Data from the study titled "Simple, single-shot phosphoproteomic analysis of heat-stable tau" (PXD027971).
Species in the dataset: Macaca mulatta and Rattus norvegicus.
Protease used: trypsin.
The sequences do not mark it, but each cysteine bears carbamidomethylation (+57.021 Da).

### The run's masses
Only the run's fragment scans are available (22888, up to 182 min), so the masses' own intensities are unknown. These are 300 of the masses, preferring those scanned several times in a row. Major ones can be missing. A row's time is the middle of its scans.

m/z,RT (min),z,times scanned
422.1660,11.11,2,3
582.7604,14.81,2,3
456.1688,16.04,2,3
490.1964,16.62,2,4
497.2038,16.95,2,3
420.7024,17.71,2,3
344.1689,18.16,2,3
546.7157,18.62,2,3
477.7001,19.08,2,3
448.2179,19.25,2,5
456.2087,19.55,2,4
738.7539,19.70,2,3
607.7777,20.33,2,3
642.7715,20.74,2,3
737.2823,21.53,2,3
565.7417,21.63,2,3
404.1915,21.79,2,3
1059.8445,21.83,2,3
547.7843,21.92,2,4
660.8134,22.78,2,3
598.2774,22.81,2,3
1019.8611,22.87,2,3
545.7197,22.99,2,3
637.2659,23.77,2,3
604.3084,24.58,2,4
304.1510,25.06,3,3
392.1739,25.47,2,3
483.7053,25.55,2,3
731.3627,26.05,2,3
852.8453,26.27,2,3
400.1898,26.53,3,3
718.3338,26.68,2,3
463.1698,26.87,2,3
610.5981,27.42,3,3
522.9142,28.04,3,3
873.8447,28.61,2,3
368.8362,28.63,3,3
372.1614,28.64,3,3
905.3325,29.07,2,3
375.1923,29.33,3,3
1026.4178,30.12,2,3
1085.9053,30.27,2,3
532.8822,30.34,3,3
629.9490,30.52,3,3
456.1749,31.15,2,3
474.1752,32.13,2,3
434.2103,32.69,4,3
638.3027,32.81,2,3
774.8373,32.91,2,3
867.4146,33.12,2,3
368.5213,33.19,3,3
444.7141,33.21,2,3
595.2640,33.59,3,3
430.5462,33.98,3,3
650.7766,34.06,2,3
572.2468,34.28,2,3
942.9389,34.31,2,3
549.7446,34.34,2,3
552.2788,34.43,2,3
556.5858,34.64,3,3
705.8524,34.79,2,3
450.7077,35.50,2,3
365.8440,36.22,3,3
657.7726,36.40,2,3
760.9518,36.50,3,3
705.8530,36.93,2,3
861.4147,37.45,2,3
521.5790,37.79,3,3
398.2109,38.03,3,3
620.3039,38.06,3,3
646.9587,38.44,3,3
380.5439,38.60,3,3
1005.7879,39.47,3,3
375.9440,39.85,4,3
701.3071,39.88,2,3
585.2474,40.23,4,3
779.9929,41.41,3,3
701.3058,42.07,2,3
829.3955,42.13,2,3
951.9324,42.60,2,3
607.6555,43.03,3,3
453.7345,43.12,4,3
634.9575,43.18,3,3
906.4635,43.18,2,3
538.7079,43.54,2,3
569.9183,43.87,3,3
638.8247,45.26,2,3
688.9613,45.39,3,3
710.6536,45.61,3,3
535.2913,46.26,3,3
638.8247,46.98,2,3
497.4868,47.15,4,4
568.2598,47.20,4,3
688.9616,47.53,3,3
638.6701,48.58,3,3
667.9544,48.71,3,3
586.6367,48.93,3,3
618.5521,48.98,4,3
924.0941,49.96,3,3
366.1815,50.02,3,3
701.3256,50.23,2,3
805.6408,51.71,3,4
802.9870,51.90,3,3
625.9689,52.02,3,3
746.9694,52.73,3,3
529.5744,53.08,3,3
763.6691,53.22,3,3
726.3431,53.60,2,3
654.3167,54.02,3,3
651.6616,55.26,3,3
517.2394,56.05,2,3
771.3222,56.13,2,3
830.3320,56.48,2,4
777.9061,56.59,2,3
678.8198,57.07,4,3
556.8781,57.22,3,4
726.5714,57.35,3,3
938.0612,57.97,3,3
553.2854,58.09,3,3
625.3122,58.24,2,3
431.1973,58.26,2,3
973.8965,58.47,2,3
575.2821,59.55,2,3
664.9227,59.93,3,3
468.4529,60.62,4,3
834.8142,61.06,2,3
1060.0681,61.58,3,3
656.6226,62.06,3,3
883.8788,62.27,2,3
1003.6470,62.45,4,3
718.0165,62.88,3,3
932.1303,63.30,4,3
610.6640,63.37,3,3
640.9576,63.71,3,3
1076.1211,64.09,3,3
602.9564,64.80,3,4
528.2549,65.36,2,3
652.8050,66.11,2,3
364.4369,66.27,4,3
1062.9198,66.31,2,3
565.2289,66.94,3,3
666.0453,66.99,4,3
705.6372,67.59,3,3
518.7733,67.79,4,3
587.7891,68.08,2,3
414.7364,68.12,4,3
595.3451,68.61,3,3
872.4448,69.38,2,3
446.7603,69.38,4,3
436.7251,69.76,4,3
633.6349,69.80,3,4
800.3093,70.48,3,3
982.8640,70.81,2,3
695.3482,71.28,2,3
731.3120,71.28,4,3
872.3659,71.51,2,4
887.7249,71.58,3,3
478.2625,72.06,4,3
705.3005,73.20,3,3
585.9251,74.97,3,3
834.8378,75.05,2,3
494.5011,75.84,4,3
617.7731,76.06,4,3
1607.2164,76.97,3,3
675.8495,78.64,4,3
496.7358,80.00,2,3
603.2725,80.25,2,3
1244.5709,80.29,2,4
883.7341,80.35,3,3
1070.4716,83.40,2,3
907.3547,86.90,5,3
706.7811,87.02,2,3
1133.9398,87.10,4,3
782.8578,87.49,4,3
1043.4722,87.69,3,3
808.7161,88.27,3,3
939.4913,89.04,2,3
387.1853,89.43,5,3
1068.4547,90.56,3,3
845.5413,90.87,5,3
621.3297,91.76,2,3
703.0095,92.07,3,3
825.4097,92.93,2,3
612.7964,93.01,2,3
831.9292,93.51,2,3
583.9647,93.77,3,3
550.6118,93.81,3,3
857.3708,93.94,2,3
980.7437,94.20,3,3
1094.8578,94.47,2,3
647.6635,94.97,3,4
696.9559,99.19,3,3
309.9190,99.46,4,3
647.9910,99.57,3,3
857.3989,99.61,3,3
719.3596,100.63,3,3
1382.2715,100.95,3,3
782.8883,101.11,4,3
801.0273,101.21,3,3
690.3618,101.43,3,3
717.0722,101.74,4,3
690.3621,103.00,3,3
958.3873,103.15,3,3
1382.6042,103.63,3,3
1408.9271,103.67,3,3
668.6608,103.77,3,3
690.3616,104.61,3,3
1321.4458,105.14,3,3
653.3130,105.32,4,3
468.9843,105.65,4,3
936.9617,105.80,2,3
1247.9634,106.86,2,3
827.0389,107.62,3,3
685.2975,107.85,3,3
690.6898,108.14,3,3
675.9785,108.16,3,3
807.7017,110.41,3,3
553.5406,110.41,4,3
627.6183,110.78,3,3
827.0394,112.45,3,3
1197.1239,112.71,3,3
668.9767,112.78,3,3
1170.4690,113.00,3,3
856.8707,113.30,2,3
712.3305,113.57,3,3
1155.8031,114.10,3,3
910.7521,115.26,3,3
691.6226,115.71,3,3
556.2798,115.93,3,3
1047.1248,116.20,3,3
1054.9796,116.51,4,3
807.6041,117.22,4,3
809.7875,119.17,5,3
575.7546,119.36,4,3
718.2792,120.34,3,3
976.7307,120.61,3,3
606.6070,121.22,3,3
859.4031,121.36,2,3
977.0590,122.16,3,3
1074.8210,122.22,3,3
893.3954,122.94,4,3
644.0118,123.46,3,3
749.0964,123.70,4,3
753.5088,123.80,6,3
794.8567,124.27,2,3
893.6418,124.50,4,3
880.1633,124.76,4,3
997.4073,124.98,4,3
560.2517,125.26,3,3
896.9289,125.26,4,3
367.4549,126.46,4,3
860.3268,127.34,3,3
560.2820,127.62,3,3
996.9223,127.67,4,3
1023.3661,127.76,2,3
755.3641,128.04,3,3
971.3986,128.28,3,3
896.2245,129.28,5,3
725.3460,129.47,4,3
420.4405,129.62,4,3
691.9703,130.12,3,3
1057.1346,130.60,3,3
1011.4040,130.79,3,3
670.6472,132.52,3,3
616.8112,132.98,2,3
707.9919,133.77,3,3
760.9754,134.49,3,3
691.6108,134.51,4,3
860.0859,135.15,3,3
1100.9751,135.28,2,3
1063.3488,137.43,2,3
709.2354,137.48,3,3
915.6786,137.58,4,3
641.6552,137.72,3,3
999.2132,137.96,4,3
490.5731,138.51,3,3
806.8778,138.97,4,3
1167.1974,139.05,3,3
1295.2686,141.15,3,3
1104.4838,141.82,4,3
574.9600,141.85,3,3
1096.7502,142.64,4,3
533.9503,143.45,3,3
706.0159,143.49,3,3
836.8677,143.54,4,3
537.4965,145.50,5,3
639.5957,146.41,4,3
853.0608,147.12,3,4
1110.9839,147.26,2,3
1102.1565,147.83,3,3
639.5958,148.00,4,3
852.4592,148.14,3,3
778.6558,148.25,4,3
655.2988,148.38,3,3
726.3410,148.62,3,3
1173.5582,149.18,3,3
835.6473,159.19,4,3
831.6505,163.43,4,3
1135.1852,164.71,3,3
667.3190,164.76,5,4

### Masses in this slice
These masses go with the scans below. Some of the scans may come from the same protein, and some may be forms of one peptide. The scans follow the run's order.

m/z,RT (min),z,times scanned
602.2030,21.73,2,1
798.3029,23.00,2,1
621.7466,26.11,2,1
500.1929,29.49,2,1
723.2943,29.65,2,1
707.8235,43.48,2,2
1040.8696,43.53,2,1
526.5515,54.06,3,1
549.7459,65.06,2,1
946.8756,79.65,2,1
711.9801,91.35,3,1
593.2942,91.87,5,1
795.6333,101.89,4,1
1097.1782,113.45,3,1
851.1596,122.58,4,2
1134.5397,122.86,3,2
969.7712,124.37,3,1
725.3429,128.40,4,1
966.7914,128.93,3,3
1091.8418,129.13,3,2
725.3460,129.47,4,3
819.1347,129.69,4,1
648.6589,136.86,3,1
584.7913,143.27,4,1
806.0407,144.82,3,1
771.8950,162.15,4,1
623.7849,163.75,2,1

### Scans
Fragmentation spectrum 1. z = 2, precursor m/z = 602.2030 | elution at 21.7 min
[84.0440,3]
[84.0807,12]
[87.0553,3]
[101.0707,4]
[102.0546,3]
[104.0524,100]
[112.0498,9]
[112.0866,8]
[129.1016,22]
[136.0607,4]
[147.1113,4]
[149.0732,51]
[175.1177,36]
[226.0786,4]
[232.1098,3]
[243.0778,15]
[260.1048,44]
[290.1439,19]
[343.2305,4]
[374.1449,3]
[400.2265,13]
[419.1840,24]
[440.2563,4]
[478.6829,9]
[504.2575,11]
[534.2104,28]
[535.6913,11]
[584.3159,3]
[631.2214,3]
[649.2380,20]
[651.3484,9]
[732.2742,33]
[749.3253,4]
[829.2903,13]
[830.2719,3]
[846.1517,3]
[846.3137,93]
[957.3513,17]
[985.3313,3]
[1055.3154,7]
Ion assignments:
175.12	y1 +R
290.14	y2 +D
419.18	y3 +E
534.21	y4 +D
649.24	y5 +D
260.10	b2 +MQ
374.14	b3 +N
631.22	y5-H2O
732.27	y6-H3PO4
846.31	y7-H3PO4
1055.32	y8-NH3
243.08	b2-NH3
232.11	a2
84.04	imm(E-H2O)
87.06	imm(N)
101.07	imm(Q)
102.05	imm(E)
104.05	imm(M)
112.09	imm(R-NH3)
Proposed peptide: MQNT[+79.9663]DDEDR
Posterior probability: 99%
Protein: RNA polymerase-associated protein LEO1 (Leo1, Q641X2, Rattus norvegicus)

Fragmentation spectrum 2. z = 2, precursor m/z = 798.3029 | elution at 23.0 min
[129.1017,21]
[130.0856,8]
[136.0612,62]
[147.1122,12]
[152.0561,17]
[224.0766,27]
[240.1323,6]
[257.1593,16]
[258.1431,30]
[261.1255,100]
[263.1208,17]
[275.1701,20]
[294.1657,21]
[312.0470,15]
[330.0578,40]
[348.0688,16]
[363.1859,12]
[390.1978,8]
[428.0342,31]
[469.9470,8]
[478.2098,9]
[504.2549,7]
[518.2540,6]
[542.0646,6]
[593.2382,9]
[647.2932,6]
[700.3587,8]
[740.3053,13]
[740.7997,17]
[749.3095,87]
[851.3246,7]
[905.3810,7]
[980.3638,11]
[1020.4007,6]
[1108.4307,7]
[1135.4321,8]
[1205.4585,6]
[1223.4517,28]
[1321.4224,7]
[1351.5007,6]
Ion assignments:
147.11	y1 +K
275.17	y2 +Q
390.20	y3 +D
518.25	y4 +Q
647.29	y5 +E
905.38	y7 +EE
1020.40	y8 +D
1135.43	y9 +D
294.17	b2 +RH
1321.42	b10
129.10	y1-H2O
130.09	y1-NH3
257.16	y2-H2O
258.14	y2-NH3
363.19	b3-H3PO4
478.21	b4-H3PO4
593.24	b5-H3PO4
851.32	b7-H3PO4
980.36	b8-H3PO4
1108.43	b9-H3PO4
1223.45	b10-H3PO4
1351.50	b11-H3PO4
749.31	p-H3PO4^2+
Proposed peptide: RHS[+79.9663]DDEEEQDQK
Posterior probability: 99%
Protein: RNA polymerase-associated protein LEO1 (Leo1, Q641X2, Rattus norvegicus)

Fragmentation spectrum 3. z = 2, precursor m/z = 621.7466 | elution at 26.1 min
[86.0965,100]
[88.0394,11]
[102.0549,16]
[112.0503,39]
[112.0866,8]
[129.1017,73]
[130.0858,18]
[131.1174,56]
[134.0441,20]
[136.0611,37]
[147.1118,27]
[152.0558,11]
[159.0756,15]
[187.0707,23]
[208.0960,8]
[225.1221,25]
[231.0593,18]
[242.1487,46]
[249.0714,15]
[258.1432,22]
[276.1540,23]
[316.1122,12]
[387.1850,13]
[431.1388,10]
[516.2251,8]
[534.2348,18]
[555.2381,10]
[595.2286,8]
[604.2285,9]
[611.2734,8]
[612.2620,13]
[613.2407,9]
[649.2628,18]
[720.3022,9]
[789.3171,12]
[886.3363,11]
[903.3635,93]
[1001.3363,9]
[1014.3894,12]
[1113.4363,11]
Ion assignments:
147.11	y1 +K
276.15	y2 +E
534.23	y4 +EE
649.26	y5 +D
720.30	y6 +A
1001.34	y8 +NS[+79.9663]
242.15	b2 +LQ
129.10	y1-H2O
130.09	y1-NH3
258.14	y2-H2O
387.19	y3-H2O
516.23	y4-H2O
789.32	y7-H3PO4
903.36	y8-H3PO4
225.12	b2-NH3
611.27	b6-H3PO4
159.08	int(AD-CO)
187.07	int(AD)
316.11	int(ADE)
86.10	imm(L/I)
88.04	imm(D)
102.05	imm(E)
Proposed peptide: LQNS[+79.9663]ADEEEK
Posterior probability: 99%
Protein: RNA polymerase-associated protein LEO1 (Leo1, Q641X2, Rattus norvegicus)

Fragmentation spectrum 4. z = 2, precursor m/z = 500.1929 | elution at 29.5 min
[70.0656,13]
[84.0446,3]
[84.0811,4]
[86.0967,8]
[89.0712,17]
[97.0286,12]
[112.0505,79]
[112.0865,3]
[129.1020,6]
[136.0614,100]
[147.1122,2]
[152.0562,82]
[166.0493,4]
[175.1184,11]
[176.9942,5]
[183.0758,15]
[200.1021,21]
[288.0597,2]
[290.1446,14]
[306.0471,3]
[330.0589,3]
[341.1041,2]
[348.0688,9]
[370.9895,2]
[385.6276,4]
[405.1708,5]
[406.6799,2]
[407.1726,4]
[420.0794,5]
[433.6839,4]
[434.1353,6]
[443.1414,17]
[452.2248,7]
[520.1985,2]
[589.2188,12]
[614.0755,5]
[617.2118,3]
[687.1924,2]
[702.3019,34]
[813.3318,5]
Ion assignments:
175.12	y1 +R
290.14	y2 +D
405.17	y3 +D
520.20	y4 +D
687.19	y5 +S[+79.9663]
200.10	b2 +AQ
589.22	y5-H3PO4
702.30	y6-H3PO4
183.08	b2-NH3
84.04	imm(Q-NH3)
86.10	imm(L/I)
112.09	imm(R-NH3)
Proposed peptide: AQLS[+79.9663]DDDR
Posterior probability: 99%
Protein: RNA polymerase-associated protein LEO1 (Leo1, Q641X2, Rattus norvegicus)

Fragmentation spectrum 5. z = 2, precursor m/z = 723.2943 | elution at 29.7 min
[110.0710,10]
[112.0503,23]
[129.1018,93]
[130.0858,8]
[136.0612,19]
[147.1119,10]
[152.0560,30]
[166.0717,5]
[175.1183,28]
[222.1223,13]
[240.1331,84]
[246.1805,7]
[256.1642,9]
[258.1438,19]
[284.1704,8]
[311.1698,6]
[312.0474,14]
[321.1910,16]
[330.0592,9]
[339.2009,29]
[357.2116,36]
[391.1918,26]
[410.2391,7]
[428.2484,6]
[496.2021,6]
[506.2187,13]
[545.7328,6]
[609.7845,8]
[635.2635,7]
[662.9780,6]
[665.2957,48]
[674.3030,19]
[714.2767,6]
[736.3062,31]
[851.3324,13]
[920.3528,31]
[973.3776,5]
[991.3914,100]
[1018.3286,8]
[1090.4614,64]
Ion assignments:
175.12	y1 +R
391.19	y3 +TD
506.22	y4 +D
635.26	y5 +E
736.31	y6 +T
851.33	y7 +D
1018.33	y8 +S[+79.9663]
258.14	b2 +EK
357.21	b3 +V
428.25	b4 +A
920.35	y8-H3PO4
991.39	y9-H3PO4
496.20	y9-H3PO4^2+
1090.46	y10-H3PO4
545.73	y10-H3PO4^2+
609.78	y11-H3PO4^2+
240.13	b2-H2O
339.20	b3-H2O
410.24	b4-H2O
674.30	p-H3PO4^2+
Proposed peptide: EKVAS[+79.9663]DTEDTDR
Posterior probability: 99%
Protein: Arginine-glutamic acid dipeptide repeats protein (Rere, Q62901, Rattus norvegicus)

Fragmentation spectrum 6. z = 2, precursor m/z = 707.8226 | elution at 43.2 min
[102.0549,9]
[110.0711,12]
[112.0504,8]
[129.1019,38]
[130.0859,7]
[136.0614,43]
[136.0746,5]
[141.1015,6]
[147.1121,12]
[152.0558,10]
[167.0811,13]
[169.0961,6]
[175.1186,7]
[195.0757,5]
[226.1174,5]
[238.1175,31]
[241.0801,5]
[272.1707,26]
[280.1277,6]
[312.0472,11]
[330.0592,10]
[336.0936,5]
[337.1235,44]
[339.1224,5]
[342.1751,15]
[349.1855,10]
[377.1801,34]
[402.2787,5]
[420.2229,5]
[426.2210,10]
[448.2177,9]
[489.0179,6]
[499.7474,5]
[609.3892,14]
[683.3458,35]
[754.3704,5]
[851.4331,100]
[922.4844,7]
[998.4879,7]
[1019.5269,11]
Ion assignments:
175.12	y1 +R
272.17	y2 +P
683.35	y6
342.18	y6^2+
851.43	y8 +PA
426.22	y8^2+
1019.53	y10 +PA
102.05	a1
336.09	int(S[+79.9663]PA)
Proposed peptide: EVS[+79.9663]PAPAPQGEPR
Posterior probability: 99%
Protein: PHD and RING finger domain-containing protein 1 (Phrf1, Q63625, Rattus norvegicus)

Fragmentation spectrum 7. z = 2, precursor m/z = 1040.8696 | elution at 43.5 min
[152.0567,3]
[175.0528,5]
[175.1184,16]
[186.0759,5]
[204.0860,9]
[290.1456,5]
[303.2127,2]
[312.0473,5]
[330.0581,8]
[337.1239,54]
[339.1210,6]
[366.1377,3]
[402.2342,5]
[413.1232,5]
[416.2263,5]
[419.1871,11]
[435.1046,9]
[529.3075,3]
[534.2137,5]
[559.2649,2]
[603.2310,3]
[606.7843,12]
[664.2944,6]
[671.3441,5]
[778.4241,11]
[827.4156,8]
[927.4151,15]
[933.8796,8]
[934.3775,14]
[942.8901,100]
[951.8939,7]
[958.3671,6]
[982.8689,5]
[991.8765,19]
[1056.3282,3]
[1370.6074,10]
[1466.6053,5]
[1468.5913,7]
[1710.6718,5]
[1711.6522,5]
Ion assignments:
175.12	y1 +R
290.15	y2 +D
419.19	y3 +E
534.21	y4 +D
603.23	y5-H3PO4
927.42	y8-H3PO4
606.78	y10-H3PO4^2+
664.29	y11-H3PO4^2+
958.37	b8-H3PO4
991.88	p-H3PO4^2+
Proposed peptide: MQNS[+79.9663]DDERPQVS[+79.9663]DEDR
Posterior probability: 99%
Protein: RNA polymerase-associated protein LEO1 (Leo1, Q641X2, Rattus norvegicus)

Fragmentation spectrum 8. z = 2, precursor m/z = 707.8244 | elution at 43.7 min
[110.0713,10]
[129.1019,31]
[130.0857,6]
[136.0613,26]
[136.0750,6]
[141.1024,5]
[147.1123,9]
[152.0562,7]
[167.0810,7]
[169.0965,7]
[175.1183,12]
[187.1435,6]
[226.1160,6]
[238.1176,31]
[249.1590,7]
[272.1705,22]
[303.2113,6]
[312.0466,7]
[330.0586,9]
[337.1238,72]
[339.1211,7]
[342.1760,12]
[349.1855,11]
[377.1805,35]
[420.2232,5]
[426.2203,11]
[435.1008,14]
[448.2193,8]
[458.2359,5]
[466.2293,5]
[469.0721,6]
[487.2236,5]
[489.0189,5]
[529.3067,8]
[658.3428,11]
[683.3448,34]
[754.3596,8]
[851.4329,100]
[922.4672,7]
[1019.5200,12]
The same precursor as scan 6. The peaks in common include that scan's y1, y2, y6, y6^2+, y8, y8^2+ and y10.
Ion assignments:
175.12	y1 +R
272.17	y2 +P
458.24	y4 +GE
683.34	y6 +PQ
342.18	y6^2+
851.43	y8 +PA
426.22	y8^2+
922.47	y9 +A
1019.52	y10 +P
466.23	b5-H3PO4
Proposed peptide: EVS[+79.9663]PAPAPQGEPR
Posterior probability: 99%
Protein: PHD and RING finger domain-containing protein 1 (Phrf1, Q63625, Rattus norvegicus)

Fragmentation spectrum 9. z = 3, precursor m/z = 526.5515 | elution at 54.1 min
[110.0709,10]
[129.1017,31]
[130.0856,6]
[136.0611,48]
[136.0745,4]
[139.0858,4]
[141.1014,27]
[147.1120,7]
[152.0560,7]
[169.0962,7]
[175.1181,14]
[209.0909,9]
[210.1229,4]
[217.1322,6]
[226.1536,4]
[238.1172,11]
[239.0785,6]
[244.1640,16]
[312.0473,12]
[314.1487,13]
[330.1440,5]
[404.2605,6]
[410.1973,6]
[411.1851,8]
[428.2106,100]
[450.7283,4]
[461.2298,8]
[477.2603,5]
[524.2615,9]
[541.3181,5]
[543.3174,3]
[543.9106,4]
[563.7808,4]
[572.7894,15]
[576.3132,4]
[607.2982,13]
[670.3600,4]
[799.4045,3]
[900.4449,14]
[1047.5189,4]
Ion assignments:
175.12	y1 +R
404.26	y3 +TK
541.32	y4 +H
670.36	y5 +E
799.40	y6 +E
900.44	y7 +T
450.73	y7^2+
1047.52	y8 +F
524.26	y8^2+
572.79	y9^2+ +P
563.78	y9-H2O^2+
607.30	y10-H3PO4^2+
169.10	b2-H3PO4
239.08	a2
110.07	imm(H)
Proposed peptide: S[+79.9663]VS[+79.9663]PFTEEHTKR
Posterior probability: 99%
Protein: PHD and RING finger domain-containing protein 1 (Phrf1, Q63625, Rattus norvegicus)

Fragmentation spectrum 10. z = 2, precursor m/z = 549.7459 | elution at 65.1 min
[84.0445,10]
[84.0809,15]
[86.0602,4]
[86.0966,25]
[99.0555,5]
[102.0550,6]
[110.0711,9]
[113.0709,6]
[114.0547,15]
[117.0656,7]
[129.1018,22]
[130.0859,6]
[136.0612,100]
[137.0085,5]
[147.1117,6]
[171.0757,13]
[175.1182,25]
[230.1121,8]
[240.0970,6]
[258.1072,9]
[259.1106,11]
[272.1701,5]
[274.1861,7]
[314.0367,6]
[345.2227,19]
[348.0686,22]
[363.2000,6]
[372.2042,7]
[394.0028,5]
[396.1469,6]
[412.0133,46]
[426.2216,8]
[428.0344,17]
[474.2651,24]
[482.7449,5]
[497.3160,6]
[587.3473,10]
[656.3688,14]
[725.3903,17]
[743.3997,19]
Ion assignments:
175.12	y1 +R
274.19	y2 +V
345.22	y3 +A
474.27	y4 +E
587.35	y5 +L
114.05	b1 +[+42.0106]-A
171.08	b2 +G
258.11	b3 +S
656.37	y6-H3PO4
743.40	y7-H3PO4
372.20	y7-H3PO4^2+
240.10	b3-H2O
86.06	a1
230.11	a3
84.04	imm(E-H2O)
86.10	imm(L/I)
102.06	imm(E)
Proposed peptide: [+42.0106]-AGSSS[+79.9663]LEAVR
Posterior probability: 95%
Protein: Tropomyosin alpha-1 chain isoform 6 (TPM1, H9F3B5, Macaca mulatta)

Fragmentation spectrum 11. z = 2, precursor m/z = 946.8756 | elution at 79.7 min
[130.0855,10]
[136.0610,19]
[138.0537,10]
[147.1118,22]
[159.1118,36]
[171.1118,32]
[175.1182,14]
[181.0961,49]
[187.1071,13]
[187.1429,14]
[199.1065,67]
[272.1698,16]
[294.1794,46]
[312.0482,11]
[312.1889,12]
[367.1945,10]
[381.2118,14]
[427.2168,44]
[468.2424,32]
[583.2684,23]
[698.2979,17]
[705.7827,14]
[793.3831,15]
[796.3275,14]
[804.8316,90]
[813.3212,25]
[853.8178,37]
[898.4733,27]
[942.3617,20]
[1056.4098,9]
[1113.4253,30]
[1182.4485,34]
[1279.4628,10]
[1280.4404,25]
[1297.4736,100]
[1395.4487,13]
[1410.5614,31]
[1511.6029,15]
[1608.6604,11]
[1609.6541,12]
Ion assignments:
147.11	y1 +K
294.18	y2 +F
381.21	y3 +S
468.24	y4 +S
583.27	y5 +D
698.30	y6 +D
813.32	y7 +D
942.36	y8 +E
1056.41	y9 +N
1113.43	y10 +G
1395.45	y12 +DS[+79.9663]
853.82	y15^2+ +PTI
187.11	b2 +SV
130.09	y1-NH3
1182.45	y11-H3PO4
1297.47	y12-H3PO4
1410.56	y13-H3PO4
705.78	y13-H3PO4^2+
1511.60	y14-H3PO4
1608.66	y15-H3PO4
804.83	y15-H3PO4^2+
367.19	b4-H2O
159.11	a2
171.11	int(PT-CO)
181.10	int(PT-H2O)
199.11	int(PT)
312.19	int(PTI)
427.22	int(PTID)
1609.65	y15-H3PO4 isotope
Proposed peptide: SVPTIDS[+79.9663]GNEDDDSSFK
Posterior probability: 99%
Protein: Eukaryotic translation initiation factor 5B (Eif5b, B2GUV7, Rattus norvegicus)

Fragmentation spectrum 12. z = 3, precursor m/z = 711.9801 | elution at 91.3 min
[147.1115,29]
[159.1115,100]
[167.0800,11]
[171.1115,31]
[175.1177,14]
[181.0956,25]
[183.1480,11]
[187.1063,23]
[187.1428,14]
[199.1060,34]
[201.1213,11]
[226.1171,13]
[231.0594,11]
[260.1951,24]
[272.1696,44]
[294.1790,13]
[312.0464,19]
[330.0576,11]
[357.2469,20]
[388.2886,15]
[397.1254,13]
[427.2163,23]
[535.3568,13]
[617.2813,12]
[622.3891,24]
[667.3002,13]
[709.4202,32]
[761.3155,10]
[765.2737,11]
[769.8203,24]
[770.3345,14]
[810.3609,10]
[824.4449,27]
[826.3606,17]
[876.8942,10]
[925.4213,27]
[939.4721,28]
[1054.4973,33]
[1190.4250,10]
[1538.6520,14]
Relative to scan 11, the neutral mass is about 241.18 Da heavier. Recurring here: that scan's b2 and y1. Shifted by that mass: scan 11's y2 to 535.36 (y4 here), y3 to 622.39 (y5 here), y4 to 709.42 (y6 here), y5 to 824.44 (y7 here), y6 to 939.47 (y8 here).
Ion assignments:
147.11	y1 +K
260.20	y2 +I
388.29	y3 +K
535.36	y4 +F
622.39	y5 +S
709.42	y6 +S
824.44	y7 +D
939.47	y8 +D
1054.50	y9 +D
187.11	b2 +SV
1538.65	y14-H3PO4
876.89	y16-H3PO4^2+
925.42	y17-H3PO4^2+
159.11	a2
171.11	int(PT-CO)
181.10	int(PT-H2O)
199.11	int(PT)
231.06	int(DD)
427.22	int(PTID)
Proposed peptide: SVPTIDS[+79.9663]GNEDDDSSFKIK
Posterior probability: 99%
Protein: Eukaryotic translation initiation factor 5B (Eif5b, B2GUV7, Rattus norvegicus)

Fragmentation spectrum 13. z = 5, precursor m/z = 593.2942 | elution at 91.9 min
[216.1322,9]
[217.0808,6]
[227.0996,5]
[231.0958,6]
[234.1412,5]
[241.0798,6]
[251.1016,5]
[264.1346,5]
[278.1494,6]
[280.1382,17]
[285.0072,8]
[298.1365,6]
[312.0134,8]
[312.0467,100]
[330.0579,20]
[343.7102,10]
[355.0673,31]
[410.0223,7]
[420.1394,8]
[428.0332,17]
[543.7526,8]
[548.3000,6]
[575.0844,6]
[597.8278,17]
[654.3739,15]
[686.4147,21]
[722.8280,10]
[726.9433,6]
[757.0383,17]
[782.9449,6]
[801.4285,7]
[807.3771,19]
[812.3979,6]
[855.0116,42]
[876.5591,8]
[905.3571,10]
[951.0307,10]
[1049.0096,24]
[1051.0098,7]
Ion assignments:
234.14	y2 +SK
686.41	y6
343.71	y6^2+
801.43	y7 +D
216.13	b2 +SK
548.30	b10^2+
597.83	b11^2+ +V
654.37	b12^2+ +L
782.94	b15^2+ +LSG
722.83	y14-H3PO4^2+
Proposed peptide: SKKPARPNSEVLLSGS[+79.9663]EDADDPNKLSK
Posterior probability: 50%
Not ruled out: SKKPARPNSEVLLS[+79.9663]GSEDADDPNKLSK (35%)
Localization is not certain.
Protein: Eukaryotic translation initiation factor 5B (Eif5b, B2GUV7, Rattus norvegicus)

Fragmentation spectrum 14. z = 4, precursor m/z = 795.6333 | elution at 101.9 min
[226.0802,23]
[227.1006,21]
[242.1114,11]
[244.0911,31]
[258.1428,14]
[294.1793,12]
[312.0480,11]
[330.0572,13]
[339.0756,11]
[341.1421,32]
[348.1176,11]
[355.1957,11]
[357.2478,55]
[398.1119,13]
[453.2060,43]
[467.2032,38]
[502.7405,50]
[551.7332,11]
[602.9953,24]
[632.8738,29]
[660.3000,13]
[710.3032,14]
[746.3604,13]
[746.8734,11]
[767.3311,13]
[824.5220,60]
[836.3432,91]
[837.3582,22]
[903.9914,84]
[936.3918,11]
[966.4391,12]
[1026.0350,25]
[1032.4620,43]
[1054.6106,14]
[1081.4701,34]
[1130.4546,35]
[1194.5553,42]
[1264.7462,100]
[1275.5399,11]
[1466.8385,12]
Ion assignments:
357.25	y3 +PLK
824.52	y7
1054.61	y9 +TE
1264.75	y11 +PL
632.87	y11^2+
1466.84	y13 +TT
903.99	y16^2+ +PNE
603.00	y16^3+
710.30	b6
767.33	b7 +G
1130.45	b10 +S[+79.9663]PV
836.34	b8-H3PO4
467.20	b9-H3PO4^2+
1032.46	b10-H3PO4
1275.54	b12-H3PO4
226.08	int(NE-H2O)
227.10	int(EP)
244.09	int(NE)
258.14	int(EK)
341.14	int(NEP)
355.20	int(PEK)
Proposed peptide: ITNHEDGS[+79.9663]PVNEPNETTPLTEPEKLPLK
Posterior probability: 90%
Protein: Neural cell adhesion molecule 2 (NCAM2, A0A5F7ZYZ2, Macaca mulatta)

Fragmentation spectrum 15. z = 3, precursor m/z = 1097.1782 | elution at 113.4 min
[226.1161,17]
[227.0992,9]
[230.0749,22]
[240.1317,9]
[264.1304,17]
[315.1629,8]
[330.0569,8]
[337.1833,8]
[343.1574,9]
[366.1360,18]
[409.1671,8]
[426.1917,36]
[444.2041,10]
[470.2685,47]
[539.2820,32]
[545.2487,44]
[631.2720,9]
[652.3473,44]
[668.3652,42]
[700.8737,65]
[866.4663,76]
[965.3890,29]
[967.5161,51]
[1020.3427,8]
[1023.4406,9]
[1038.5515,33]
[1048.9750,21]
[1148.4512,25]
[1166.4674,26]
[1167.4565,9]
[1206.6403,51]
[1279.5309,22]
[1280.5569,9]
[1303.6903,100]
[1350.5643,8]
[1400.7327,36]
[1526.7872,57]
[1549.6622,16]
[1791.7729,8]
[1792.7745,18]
Ion assignments:
470.27	y4
668.37	y6 +PT
866.47	y8 +PT
967.52	y9 +T
1038.55	y10 +A
1206.64	y12 +PA
1303.69	y13 +P
652.35	y13^2+
1400.73	y14 +P
700.87	y14^2+
965.39	b10
1166.47	b13 +GGS
1526.79	y16-H3PO4
1148.45	b13-H2O
1791.77	b20-H3PO4
226.12	int(PGA)
240.13	int(PAA)
315.16	int(GGSL)
337.18	int(PPAA)
539.28	int(PAATPT)
Proposed peptide: SPGAFDM[+15.9949]SGVGGSLAESVGS[+79.9663]PPPAATPTPTPPTR
Posterior probability: 85%
Not ruled out: other (15%)
Protein: Epsin-1 (Epn1, O88339, Rattus norvegicus)

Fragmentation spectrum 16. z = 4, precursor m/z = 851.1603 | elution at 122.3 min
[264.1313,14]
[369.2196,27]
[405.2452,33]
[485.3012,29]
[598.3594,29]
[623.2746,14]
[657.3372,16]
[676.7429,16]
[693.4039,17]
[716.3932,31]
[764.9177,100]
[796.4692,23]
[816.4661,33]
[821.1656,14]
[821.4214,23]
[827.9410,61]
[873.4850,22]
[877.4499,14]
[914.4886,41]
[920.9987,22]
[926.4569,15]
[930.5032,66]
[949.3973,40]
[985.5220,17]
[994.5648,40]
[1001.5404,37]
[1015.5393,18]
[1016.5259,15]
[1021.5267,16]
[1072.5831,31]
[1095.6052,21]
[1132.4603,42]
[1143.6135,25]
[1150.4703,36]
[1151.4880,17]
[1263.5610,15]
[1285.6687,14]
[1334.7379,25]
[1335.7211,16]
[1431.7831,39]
Ion assignments:
598.36	y5
796.47	y7 +PT
994.56	y9 +PT
1095.61	y10 +T
1334.74	y13 +PAA
1431.78	y14 +P
716.39	y14^2+
764.92	y15^2+ +P
926.46	y18^2+ +VGS[+79.9663]
949.40	b10
1150.47	b13 +GGS
1263.56	b14 +L
827.94	y17-H3PO4^2+
921.00	y19-H3PO4^2+
985.52	y20-H3PO4^2+
1132.46	b13-H2O
Proposed peptide: SPGAFDMSGVGGSLAESVGS[+79.9663]PPPAATPTPTPPTRK
Posterior probability: 90%
Protein: Epsin-1 (Epn1, O88339, Rattus norvegicus)

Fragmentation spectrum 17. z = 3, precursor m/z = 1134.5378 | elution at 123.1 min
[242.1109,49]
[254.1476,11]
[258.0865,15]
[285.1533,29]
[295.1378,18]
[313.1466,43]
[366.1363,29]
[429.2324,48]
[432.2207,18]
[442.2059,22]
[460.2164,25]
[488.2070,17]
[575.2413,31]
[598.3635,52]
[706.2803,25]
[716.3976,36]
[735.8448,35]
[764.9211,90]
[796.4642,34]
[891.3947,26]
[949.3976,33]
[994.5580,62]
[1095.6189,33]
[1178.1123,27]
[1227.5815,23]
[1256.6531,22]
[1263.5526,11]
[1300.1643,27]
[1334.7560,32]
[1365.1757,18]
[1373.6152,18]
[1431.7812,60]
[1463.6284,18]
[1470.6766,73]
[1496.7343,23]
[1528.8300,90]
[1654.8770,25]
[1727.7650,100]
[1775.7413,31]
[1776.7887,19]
Same neutral mass as scan 16, at another charge. Shared peaks include that scan's b14, y5, y7, y9, y10, y14, y14^2+ and y15^2+.
Ion assignments:
598.36	y5
796.46	y7 +PT
994.56	y9 +PT
1095.62	y10 +T
1431.78	y14
716.40	y14^2+
1528.83	y15 +P
764.92	y15^2+
242.11	b3 +SPG
313.15	b4 +A
460.22	b5 +F
575.24	b6 +D
706.28	b7 +M
949.40	b10 +SGV
1263.55	b14
1463.63	b16 +AE
1654.88	y17-H3PO4
1178.11	y25-H3PO4^2+
1365.18	y29-H3PO4^2+
295.14	b4-H2O
442.21	b5-H2O
285.15	a4
432.22	a5
488.21	int(PGAFD)
Proposed peptide: SPGAFDMSGVGGSLAESVGS[+79.9663]PPPAATPTPTPPTRK
Posterior probability: 80%
Not ruled out: SPGAFDMSGVGGSLAES[+79.9663]VGSPPPAATPTPTPPTRK (10%)
Localization is not certain.
Protein: Epsin-1 (Epn1, O88339, Rattus norvegicus)

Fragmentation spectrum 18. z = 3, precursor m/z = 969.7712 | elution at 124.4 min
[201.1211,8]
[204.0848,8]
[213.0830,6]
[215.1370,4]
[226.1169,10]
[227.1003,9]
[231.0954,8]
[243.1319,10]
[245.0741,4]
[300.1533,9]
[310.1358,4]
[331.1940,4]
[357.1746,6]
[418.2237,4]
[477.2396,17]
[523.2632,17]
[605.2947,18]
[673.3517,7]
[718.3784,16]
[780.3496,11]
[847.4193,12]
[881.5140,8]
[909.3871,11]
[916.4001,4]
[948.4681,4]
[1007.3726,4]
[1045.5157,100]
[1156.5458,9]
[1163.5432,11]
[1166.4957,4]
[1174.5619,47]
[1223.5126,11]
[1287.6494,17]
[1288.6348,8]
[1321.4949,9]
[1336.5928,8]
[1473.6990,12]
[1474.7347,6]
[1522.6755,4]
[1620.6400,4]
Ion assignments:
477.24	y5
605.29	y6 +Q
718.38	y7 +I
847.42	y8 +E
948.47	y9 +T
1045.52	y10 +P
523.26	y10^2+
1174.56	y11 +E
1287.65	y12 +I
1473.70	y14 +GE
226.12	b3 +GPA
1007.37	b10
1321.49	b13 +QEG
1620.64	b16 +LGE
1156.55	y11-H2O
780.35	b9-H3PO4
909.39	b10-H3PO4
1166.50	b12-H3PO4
1223.51	b13-H3PO4
1336.59	b14-H3PO4
1522.68	b16-H3PO4
215.14	int(LE-CO)
227.10	int(EP)
231.10	int(TE)
243.13	int(LE)
300.15	int(EGL)
357.17	int(EGLG)
Proposed peptide: GPAEGAS[+79.9663]DLEQEGLGEIEPTEIQGSSAR
Posterior probability: 99%
Protein: PHD and RING finger domain-containing protein 1 (Phrf1, Q63625, Rattus norvegicus)

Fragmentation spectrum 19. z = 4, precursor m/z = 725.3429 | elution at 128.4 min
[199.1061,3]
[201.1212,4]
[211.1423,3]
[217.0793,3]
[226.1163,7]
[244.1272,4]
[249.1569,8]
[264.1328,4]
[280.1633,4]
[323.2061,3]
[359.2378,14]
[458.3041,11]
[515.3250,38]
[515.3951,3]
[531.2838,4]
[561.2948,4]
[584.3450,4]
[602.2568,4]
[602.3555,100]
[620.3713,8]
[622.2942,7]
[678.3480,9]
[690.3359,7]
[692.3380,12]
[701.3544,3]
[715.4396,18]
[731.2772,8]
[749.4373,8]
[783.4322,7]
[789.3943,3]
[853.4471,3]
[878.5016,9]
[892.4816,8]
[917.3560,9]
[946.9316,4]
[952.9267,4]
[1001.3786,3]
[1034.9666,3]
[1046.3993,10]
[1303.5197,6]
Ion assignments:
359.24	y3 +IAR
458.30	y4 +V
515.33	y5 +G
602.36	y6 +S
715.44	y7 +I
878.50	y8 +Y
749.44	y14^2+
244.13	b2 +DK
731.28	b6
917.36	b7 +W
1046.40	b8 +E
584.35	y6-H2O
226.12	b2-H2O
199.11	int(PT)
201.12	int(TV)
217.08	int(ES)
323.21	int(PPK)
620.37	int(PPKPTV)
Proposed peptide: DKDDQEWESTS[+79.9663]PPKPTVYISGVIAR
Posterior probability: 70%
Not ruled out: DKDDQEWES[+79.9663]TSPPKPTVYISGVIAR (10%); DKDDQEWEST[+79.9663]SPPKPTVYISGVIAR (5%)
Localization is not certain.
Protein: Death-associated protein 1 (Dap, Q9QX67, Rattus norvegicus)

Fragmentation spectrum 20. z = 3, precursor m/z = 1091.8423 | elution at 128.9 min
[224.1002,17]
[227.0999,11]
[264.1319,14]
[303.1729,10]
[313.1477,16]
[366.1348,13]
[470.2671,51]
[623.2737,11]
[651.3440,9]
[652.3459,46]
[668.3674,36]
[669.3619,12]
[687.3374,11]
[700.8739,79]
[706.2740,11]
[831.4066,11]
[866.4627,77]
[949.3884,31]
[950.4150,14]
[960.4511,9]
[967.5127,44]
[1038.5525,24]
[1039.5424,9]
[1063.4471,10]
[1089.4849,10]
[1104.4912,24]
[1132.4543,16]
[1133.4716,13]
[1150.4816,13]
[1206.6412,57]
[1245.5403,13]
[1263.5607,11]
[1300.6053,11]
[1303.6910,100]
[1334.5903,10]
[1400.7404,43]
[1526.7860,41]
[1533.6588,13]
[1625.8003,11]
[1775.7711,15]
Compared with scan 15, the neutral mass is about 16.01 Da lighter. Shared peaks include scan 15's y8, y9, y10, y12, y13, y13^2+, y14 and y14^2+. Shifted by that mass: scan 15's b10 to 949.39, b13 to 1150.48.
Ion assignments:
470.27	y4
668.37	y6 +PT
866.46	y8 +PT
967.51	y9 +T
1038.55	y10 +A
1206.64	y12 +PA
1303.69	y13 +P
652.35	y13^2+
1400.74	y14 +P
700.87	y14^2+
313.15	b4
706.27	b7 +FDM
949.39	b10 +SGV
1063.45	b12 +GG
1150.48	b13 +S
1263.56	b14 +L
1334.59	b15 +A
651.34	y6-NH3
1526.79	y16-H3PO4
224.10	b3-H2O
1132.45	b13-H2O
1245.54	b14-H2O
1775.77	b20-H3PO4
Proposed peptide: SPGAFDMSGVGGSLAESVGS[+79.9663]PPPAATPTPTPPTR
Posterior probability: 85%
Not ruled out: other (15%)
Protein: Epsin-1 (Epn1, O88339, Rattus norvegicus)

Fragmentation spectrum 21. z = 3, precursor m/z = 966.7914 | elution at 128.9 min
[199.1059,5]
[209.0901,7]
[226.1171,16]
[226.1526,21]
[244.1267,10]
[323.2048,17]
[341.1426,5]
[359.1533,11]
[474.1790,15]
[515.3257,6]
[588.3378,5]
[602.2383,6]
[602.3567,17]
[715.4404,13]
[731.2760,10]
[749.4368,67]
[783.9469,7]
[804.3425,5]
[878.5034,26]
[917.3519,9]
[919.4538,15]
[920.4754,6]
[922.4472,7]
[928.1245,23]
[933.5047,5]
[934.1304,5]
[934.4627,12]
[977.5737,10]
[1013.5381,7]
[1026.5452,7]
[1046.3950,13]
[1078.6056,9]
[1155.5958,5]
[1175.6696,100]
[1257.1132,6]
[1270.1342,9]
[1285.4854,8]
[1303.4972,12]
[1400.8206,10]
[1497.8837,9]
Ion assignments:
515.33	y5
602.36	y6 +S
715.44	y7 +I
878.50	y8 +Y
977.57	y9 +V
1078.61	y10 +T
1175.67	y11 +P
588.34	y11^2+
1400.82	y13 +PK
749.44	y14^2+ +P
244.13	b2 +DK
359.15	b3 +D
474.18	b4 +D
602.24	b5 +Q
731.28	b6 +E
917.35	b7 +W
1046.40	b8 +E
783.95	y15-H3PO4^2+
226.12	b2-H2O
341.14	b3-H2O
1303.50	b11-H3PO4
934.13	p-H3PO4^3+
199.11	int(PT)
226.15	int(PK)
323.20	int(PPK)
934.46	p-H3PO4^3+ isotope
Proposed peptide: DKDDQEWESTS[+79.9663]PPKPTVYISGVIAR
Posterior probability: 95%
Protein: Death-associated protein 1 (Dap, Q9QX67, Rattus norvegicus)

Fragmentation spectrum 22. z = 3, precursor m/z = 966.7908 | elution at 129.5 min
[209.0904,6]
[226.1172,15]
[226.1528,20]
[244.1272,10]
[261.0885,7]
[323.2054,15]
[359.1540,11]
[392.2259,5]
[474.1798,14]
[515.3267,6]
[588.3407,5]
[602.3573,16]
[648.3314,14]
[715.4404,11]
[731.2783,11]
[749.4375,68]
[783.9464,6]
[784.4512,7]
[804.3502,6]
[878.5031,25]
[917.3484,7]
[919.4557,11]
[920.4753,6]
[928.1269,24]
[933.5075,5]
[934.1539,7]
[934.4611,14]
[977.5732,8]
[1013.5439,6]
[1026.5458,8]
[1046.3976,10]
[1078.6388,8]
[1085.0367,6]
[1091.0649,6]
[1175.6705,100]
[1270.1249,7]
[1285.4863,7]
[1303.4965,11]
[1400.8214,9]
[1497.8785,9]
The same precursor as scan 21. The peaks in common include scan 21's y6, y7, y8, y9, y11, y11^2+, y13 and y14^2+.
Ion assignments:
515.33	y5
602.36	y6 +S
715.44	y7 +I
878.50	y8 +Y
977.57	y9 +V
1175.67	y11 +PT
588.34	y11^2+
1400.82	y13 +PK
1497.88	y14 +P
749.44	y14^2+
244.13	b2 +DK
359.15	b3 +D
474.18	b4 +D
731.28	b6 +QE
917.35	b7 +W
1046.40	b8 +E
783.95	y15-H3PO4^2+
226.12	b2-H2O
1303.50	b11-H3PO4
226.15	int(PK)
323.21	int(PPK)
784.45	y15-H3PO4^2+ isotope
Proposed peptide: DKDDQEWESTS[+79.9663]PPKPTVYISGVIAR
Posterior probability: 90%
Not ruled out: DKDDQEWES[+79.9663]TSPPKPTVYISGVIAR (5%)
Localization is not certain.
Protein: Death-associated protein 1 (Dap, Q9QX67, Rattus norvegicus)

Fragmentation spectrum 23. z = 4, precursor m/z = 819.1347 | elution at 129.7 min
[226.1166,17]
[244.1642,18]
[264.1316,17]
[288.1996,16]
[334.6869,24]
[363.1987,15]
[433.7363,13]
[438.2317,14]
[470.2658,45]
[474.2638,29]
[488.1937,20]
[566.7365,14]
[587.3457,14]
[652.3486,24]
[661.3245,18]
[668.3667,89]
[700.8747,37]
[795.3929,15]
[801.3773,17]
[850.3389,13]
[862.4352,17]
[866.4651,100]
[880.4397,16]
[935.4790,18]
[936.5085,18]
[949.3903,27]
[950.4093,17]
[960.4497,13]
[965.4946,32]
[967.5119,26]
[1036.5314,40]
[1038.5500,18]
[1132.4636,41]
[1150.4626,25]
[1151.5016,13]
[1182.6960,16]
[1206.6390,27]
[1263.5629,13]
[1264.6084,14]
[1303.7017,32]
Ion assignments:
470.27	y4
668.37	y6 +PT
334.69	y6^2+
866.47	y8 +PT
433.74	y8^2+
967.51	y9 +T
1038.55	y10 +A
1206.64	y12 +PA
652.35	y13^2+ +P
700.87	y14^2+ +P
850.34	b9
1263.56	b14
1132.46	b13-H2O
226.12	int(PGA)
363.20	int(PPPA)
438.23	int(PPAAT)
Proposed peptide: SPGAFDMSGVGGSLAESVGS[+79.9663]PPPAATPTPTPPTR
Posterior probability: 40%
Not ruled out: SPGAFDMSGVGGSLAES[+79.9663]VGSPPPAATPTPTPPTR (35%); SPGAFDMSGVGGS[+79.9663]LAESVGSPPPAATPTPTPPTR (5%); other (20%)
Localization is not certain.
Protein: Epsin-1 (Epn1, O88339, Rattus norvegicus)

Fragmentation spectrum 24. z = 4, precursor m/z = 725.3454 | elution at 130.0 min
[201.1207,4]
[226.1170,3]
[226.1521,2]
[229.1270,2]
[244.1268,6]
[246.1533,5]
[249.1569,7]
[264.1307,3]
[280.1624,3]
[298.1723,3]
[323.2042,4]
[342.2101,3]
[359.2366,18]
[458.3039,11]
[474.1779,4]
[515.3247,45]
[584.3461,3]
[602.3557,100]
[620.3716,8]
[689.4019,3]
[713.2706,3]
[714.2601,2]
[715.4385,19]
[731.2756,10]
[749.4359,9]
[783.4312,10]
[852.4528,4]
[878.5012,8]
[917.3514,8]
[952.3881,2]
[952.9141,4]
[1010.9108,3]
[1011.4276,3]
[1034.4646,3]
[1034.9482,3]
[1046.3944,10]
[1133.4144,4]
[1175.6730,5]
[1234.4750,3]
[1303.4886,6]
The same neutral mass as scan 21, at another charge. Recurring here: that scan's b7, b8, y5, y6, y7, y8, y11 and y14^2+.
Ion assignments:
246.15	y2 +AR
359.24	y3 +I
458.30	y4 +V
515.32	y5 +G
602.36	y6 +S
715.44	y7 +I
878.50	y8 +Y
1175.67	y11 +PTV
749.44	y14^2+ +PPK
244.13	b2 +DK
474.18	b4 +DD
731.28	b6 +QE
917.35	b7 +W
1046.39	b8 +E
1234.48	b10 +ST
1010.91	b17^2+
229.13	y2-NH3
342.21	y3-NH3
584.35	y6-H2O
226.12	b2-H2O
713.27	b6-H2O
1303.49	b11-H3PO4
952.39	b16-H2O^2+
201.12	int(TV)
226.15	int(PK)
280.16	int(PTV-H2O)
298.17	int(PTV)
323.20	int(PPK)
620.37	int(PPKPTV)
Proposed peptide: DKDDQEWESTS[+79.9663]PPKPTVYISGVIAR
Posterior probability: 95%
Protein: Death-associated protein 1 (Dap, Q9QX67, Rattus norvegicus)

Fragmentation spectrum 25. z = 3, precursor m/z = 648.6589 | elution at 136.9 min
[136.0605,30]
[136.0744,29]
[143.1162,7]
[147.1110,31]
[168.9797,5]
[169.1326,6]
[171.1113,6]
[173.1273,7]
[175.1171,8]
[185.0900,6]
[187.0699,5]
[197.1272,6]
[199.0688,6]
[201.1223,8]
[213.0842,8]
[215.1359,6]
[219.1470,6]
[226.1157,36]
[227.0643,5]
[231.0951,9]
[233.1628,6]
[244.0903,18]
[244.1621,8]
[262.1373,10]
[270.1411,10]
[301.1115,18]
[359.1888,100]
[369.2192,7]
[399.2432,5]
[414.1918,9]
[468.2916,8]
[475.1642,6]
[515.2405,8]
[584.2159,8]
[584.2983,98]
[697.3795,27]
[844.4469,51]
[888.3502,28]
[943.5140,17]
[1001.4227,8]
Ion assignments:
147.11	y1 +K
262.14	y2 +D
359.19	y3 +P
584.30	y5 +PQ
697.38	y6 +L
844.45	y7 +F
943.51	y8 +V
244.09	b2 +DQ
301.11	b3 +G
414.19	b4 +L
515.24	b5 +T
888.35	b8 +EED
1001.42	b9 +I
227.06	b2-NH3
143.12	int(GL-CO)
171.11	int(GL)
185.09	int(PD-CO)
197.13	int(LT-H2O)
213.08	int(PD)
215.14	int(LT)
226.12	int(PQ)
231.10	int(TE)
475.16	int(TEED)
Proposed peptide: DQGLTEEDIVFLPQPDK
Posterior probability: 99%
Protein: Prostaglandin-H2 D-isomerase (Ptgds, P22057, Rattus norvegicus)

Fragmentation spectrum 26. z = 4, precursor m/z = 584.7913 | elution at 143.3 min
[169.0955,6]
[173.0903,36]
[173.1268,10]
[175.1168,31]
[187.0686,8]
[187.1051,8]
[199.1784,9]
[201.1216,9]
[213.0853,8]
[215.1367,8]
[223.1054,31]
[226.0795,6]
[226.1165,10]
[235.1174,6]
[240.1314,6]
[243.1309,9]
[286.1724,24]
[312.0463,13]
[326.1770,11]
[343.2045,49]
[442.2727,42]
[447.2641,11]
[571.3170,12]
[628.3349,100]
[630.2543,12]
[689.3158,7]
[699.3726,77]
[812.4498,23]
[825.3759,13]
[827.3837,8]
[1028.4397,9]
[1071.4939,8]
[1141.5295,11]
Ion assignments:
175.12	y1 +R
343.20	y3 +PA
442.27	y4 +V
571.32	y5 +E
699.37	y7 +AG
812.45	y8 +L
173.09	b2 +TA
286.17	b3 +L
326.18	y3-NH3
1071.49	b12-H3PO4
169.10	int(PA)
187.07	int(GE)
215.14	int(EL-CO)
243.13	int(EL)
Proposed peptide: TALPTSGS[+79.9663]STGELELLAGEVPAR
Posterior probability: 25%
Not ruled out: TALPTS[+79.9663]GSSTGELELLAGEVPAR (20%); TALPTSGSS[+79.9663]TGELELLAGEVPAR (20%); TALPT[+79.9663]SGSSTGELELLAGEVPAR (10%); other (25%)
Localization is not certain.
Protein: Epsin-1 (Epn1, O88339, Rattus norvegicus), if the peptide is right

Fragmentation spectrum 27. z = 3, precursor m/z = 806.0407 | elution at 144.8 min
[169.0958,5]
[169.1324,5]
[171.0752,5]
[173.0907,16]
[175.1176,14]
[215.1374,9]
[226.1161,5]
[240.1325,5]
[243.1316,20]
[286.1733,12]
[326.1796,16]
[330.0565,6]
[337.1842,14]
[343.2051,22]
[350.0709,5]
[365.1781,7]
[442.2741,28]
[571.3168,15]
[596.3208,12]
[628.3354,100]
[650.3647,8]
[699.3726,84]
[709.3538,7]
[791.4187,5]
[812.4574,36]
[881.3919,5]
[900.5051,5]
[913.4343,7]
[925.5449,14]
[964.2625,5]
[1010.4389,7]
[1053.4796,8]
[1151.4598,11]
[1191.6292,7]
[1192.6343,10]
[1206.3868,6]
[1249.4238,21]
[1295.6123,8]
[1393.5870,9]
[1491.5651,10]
Ion assignments:
175.12	y1 +R
343.21	y3 +PA
442.27	y4 +V
571.32	y5 +E
699.37	y7 +AG
812.46	y8 +L
925.54	y9 +L
173.09	b2 +TA
286.17	b3 +L
628.34	b7
1249.42	b12
1491.57	b14 +LE
326.18	y3-NH3
1151.46	b12-H3PO4
1393.59	b14-H3PO4
169.10	int(PA)
215.14	int(EL-CO)
243.13	int(EL)
Proposed peptide: TALPTSGS[+79.9663]S[+79.9663]TGELELLAGEVPAR
Posterior probability: 15%
Not ruled out: TALPTS[+79.9663]GSS[+79.9663]TGELELLAGEVPAR (15%); TALPTS[+79.9663]GS[+79.9663]STGELELLAGEVPAR (15%); TALPT[+79.9663]SGSS[+79.9663]TGELELLAGEVPAR (10%); other (45%)
Localization is not certain.
Protein: Epsin-1 (Epn1, O88339, Rattus norvegicus), if the peptide is right

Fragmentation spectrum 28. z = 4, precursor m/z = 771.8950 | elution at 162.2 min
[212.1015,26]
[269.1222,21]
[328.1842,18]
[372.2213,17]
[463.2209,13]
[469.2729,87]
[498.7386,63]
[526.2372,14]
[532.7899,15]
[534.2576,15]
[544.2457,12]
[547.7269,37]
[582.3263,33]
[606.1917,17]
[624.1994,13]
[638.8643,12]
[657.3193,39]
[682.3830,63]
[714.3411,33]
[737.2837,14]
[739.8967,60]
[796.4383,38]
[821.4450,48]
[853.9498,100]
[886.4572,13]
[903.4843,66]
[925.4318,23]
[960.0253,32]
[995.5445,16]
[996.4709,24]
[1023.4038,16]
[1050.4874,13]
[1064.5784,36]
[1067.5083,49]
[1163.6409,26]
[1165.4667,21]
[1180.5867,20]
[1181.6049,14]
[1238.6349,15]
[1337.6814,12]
Ion assignments:
372.22	y4
469.27	y5 +P
821.45	y9
1064.58	y11 +SR
532.79	y11^2+
1163.64	y12 +V
582.33	y12^2+
638.86	y13^2+ +L
682.38	y14^2+ +S
739.90	y15^2+ +D
796.44	y16^2+ +L
853.95	y17^2+ +D
903.48	y18^2+ +V
960.03	y19^2+ +L
995.54	y20^2+ +A
1023.40	b9
624.20	b5-H2O
657.32	b6-H3PO4
737.28	b6-H2O
714.34	b7-H3PO4
925.43	b9-H3PO4
996.47	b10-H3PO4
1067.51	b11-H3PO4
212.10	int(PN)
269.12	int(GPN)
328.18	int(LVD)
Proposed peptide: T[+79.9663]PESFLGPNAALVDLDSLVSRPGPTPPGAK at M+1
Posterior probability: 85%
Not ruled out: TPES[+79.9663]FLGPNAALVDLDSLVSRPGPTPPGAK at M+1 (15%)
Localization is not certain.
Protein: Epsin-1 (Epn1, O88339, Rattus norvegicus)

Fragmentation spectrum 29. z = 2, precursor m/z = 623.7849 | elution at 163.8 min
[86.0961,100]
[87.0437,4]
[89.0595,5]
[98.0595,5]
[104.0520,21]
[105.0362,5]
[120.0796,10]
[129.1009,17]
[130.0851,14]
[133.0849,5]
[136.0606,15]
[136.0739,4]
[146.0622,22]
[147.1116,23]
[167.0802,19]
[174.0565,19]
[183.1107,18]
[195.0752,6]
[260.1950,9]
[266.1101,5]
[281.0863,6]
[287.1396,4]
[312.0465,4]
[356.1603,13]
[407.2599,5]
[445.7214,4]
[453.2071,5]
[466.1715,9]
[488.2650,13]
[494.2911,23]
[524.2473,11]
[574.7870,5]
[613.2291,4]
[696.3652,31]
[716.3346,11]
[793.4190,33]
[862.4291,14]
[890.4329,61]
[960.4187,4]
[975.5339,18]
Ion assignments:
147.11	y1 +K
260.20	y2 +L
407.26	y3 +F
494.29	y4 +S
696.37	y6 +AM
793.42	y7 +P
960.42	y8 +S[+79.9663]
174.06	b1 +[+42.0106]-M
287.14	b2 +L
129.10	y1-H2O
130.09	y1-NH3
862.43	y8-H3PO4
975.53	y9-H3PO4
488.27	y9-H3PO4^2+
356.16	b3-H3PO4
453.21	b4-H3PO4
524.25	b5-H3PO4
146.06	a1
574.79	p-H3PO4^2+
281.09	int(LS[+79.9663])
86.10	imm(L/I)
104.05	imm(M)
120.08	imm(F)
Proposed peptide: [+42.0106]-MLS[+79.9663]PAMSFLK
Posterior probability: 99%
Protein: Methylosome subunit pICln (Clns1a, F7FFE2, Rattus norvegicus)

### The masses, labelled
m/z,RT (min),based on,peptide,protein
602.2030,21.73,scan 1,MQNT[+79.9663]DDEDR,Leo1
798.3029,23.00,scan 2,RHS[+79.9663]DDEEEQDQK,Leo1
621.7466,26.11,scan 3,LQNS[+79.9663]ADEEEK,Leo1
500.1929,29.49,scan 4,AQLS[+79.9663]DDDR,Leo1
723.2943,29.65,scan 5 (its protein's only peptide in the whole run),EKVAS[+79.9663]DTEDTDR,Rere (rests on one peptide)
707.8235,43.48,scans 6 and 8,EVS[+79.9663]PAPAPQGEPR,Phrf1
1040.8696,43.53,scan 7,MQNS[+79.9663]DDERPQVS[+79.9663]DEDR,Leo1
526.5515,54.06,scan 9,S[+79.9663]VS[+79.9663]PFTEEHTKR,Phrf1
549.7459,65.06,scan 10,[+42.0106]-AGSSS[+79.9663]LEAVR,TPM1
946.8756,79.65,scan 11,SVPTIDS[+79.9663]GNEDDDSSFK,Eif5b
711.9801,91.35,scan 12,SVPTIDS[+79.9663]GNEDDDSSFKIK,Eif5b
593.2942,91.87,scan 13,SKKPARPNSEVLLSGS[+79.9663]EDADDPNKLSK (site uncertain),Eif5b
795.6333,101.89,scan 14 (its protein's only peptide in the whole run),ITNHEDGS[+79.9663]PVNEPNETTPLTEPEKLPLK,NCAM2 (rests on one peptide)
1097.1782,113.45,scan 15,SPGAFDM[+15.9949]SGVGGSLAESVGS[+79.9663]PPPAATPTPTPPTR,Epn1
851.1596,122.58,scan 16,SPGAFDMSGVGGSLAESVGS[+79.9663]PPPAATPTPTPPTRK,Epn1
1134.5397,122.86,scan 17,SPGAFDMSGVGGSLAESVGS[+79.9663]PPPAATPTPTPPTRK (site uncertain),Epn1
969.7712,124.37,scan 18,GPAEGAS[+79.9663]DLEQEGLGEIEPTEIQGSSAR,Phrf1
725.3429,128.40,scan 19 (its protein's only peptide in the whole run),DKDDQEWESTS[+79.9663]PPKPTVYISGVIAR (site uncertain),Dap (rests on one peptide)
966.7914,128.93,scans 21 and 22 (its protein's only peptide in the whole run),DKDDQEWESTS[+79.9663]PPKPTVYISGVIAR,Dap (rests on one peptide)
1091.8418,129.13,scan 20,SPGAFDMSGVGGSLAESVGS[+79.9663]PPPAATPTPTPPTR,Epn1
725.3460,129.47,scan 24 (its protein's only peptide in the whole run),DKDDQEWESTS[+79.9663]PPKPTVYISGVIAR,Dap (rests on one peptide)
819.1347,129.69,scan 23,SPGAFDMSGVGGSLAESVGS[+79.9663]PPPAATPTPTPPTR (site uncertain),Epn1
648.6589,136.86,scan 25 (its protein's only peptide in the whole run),DQGLTEEDIVFLPQPDK,Ptgds (rests on one peptide)
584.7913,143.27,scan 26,TALPTSGS[+79.9663]STGELELLAGEVPAR (only a guess),"Epn1, if the peptide is right"
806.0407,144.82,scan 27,TALPTSGS[+79.9663]S[+79.9663]TGELELLAGEVPAR (only a guess),"Epn1, if the peptide is right"
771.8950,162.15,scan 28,T[+79.9663]PESFLGPNAALVDLDSLVSRPGPTPPGAK at M+1 (site uncertain),Epn1
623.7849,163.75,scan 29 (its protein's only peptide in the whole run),[+42.0106]-MLS[+79.9663]PAMSFLK,Clns1a (rests on one peptide)

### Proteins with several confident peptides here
- Scans 1, 2, 3, 4 and 7: 5 peptides of RNA polymerase-associated protein LEO1 (Leo1, Q641X2, Rattus norvegicus). These scans cover residues 187-213 and 255-282 of its 678 residues.
- Scans 6, 8, 9 and 18: 3 peptides of PHD and RING finger domain-containing protein 1 (Phrf1, Q63625, Rattus norvegicus). These scans cover residues 916-943, 1044-1055 and 1203-1215 of its 1685 residues.
- Scans 11, 12 and 13: 3 peptides of Eukaryotic translation initiation factor 5B (Eif5b, B2GUV7, Rattus norvegicus). These scans cover residues 124-150 and 209-227 of its 1216 residues.
- Scans 15, 16, 17, 20, 23 and 28: 3 peptides of Epsin-1 (Epn1, O88339, Rattus norvegicus). These scans cover residues 434-498 of its 575 residues. Scans 26 and 27 may belong here too.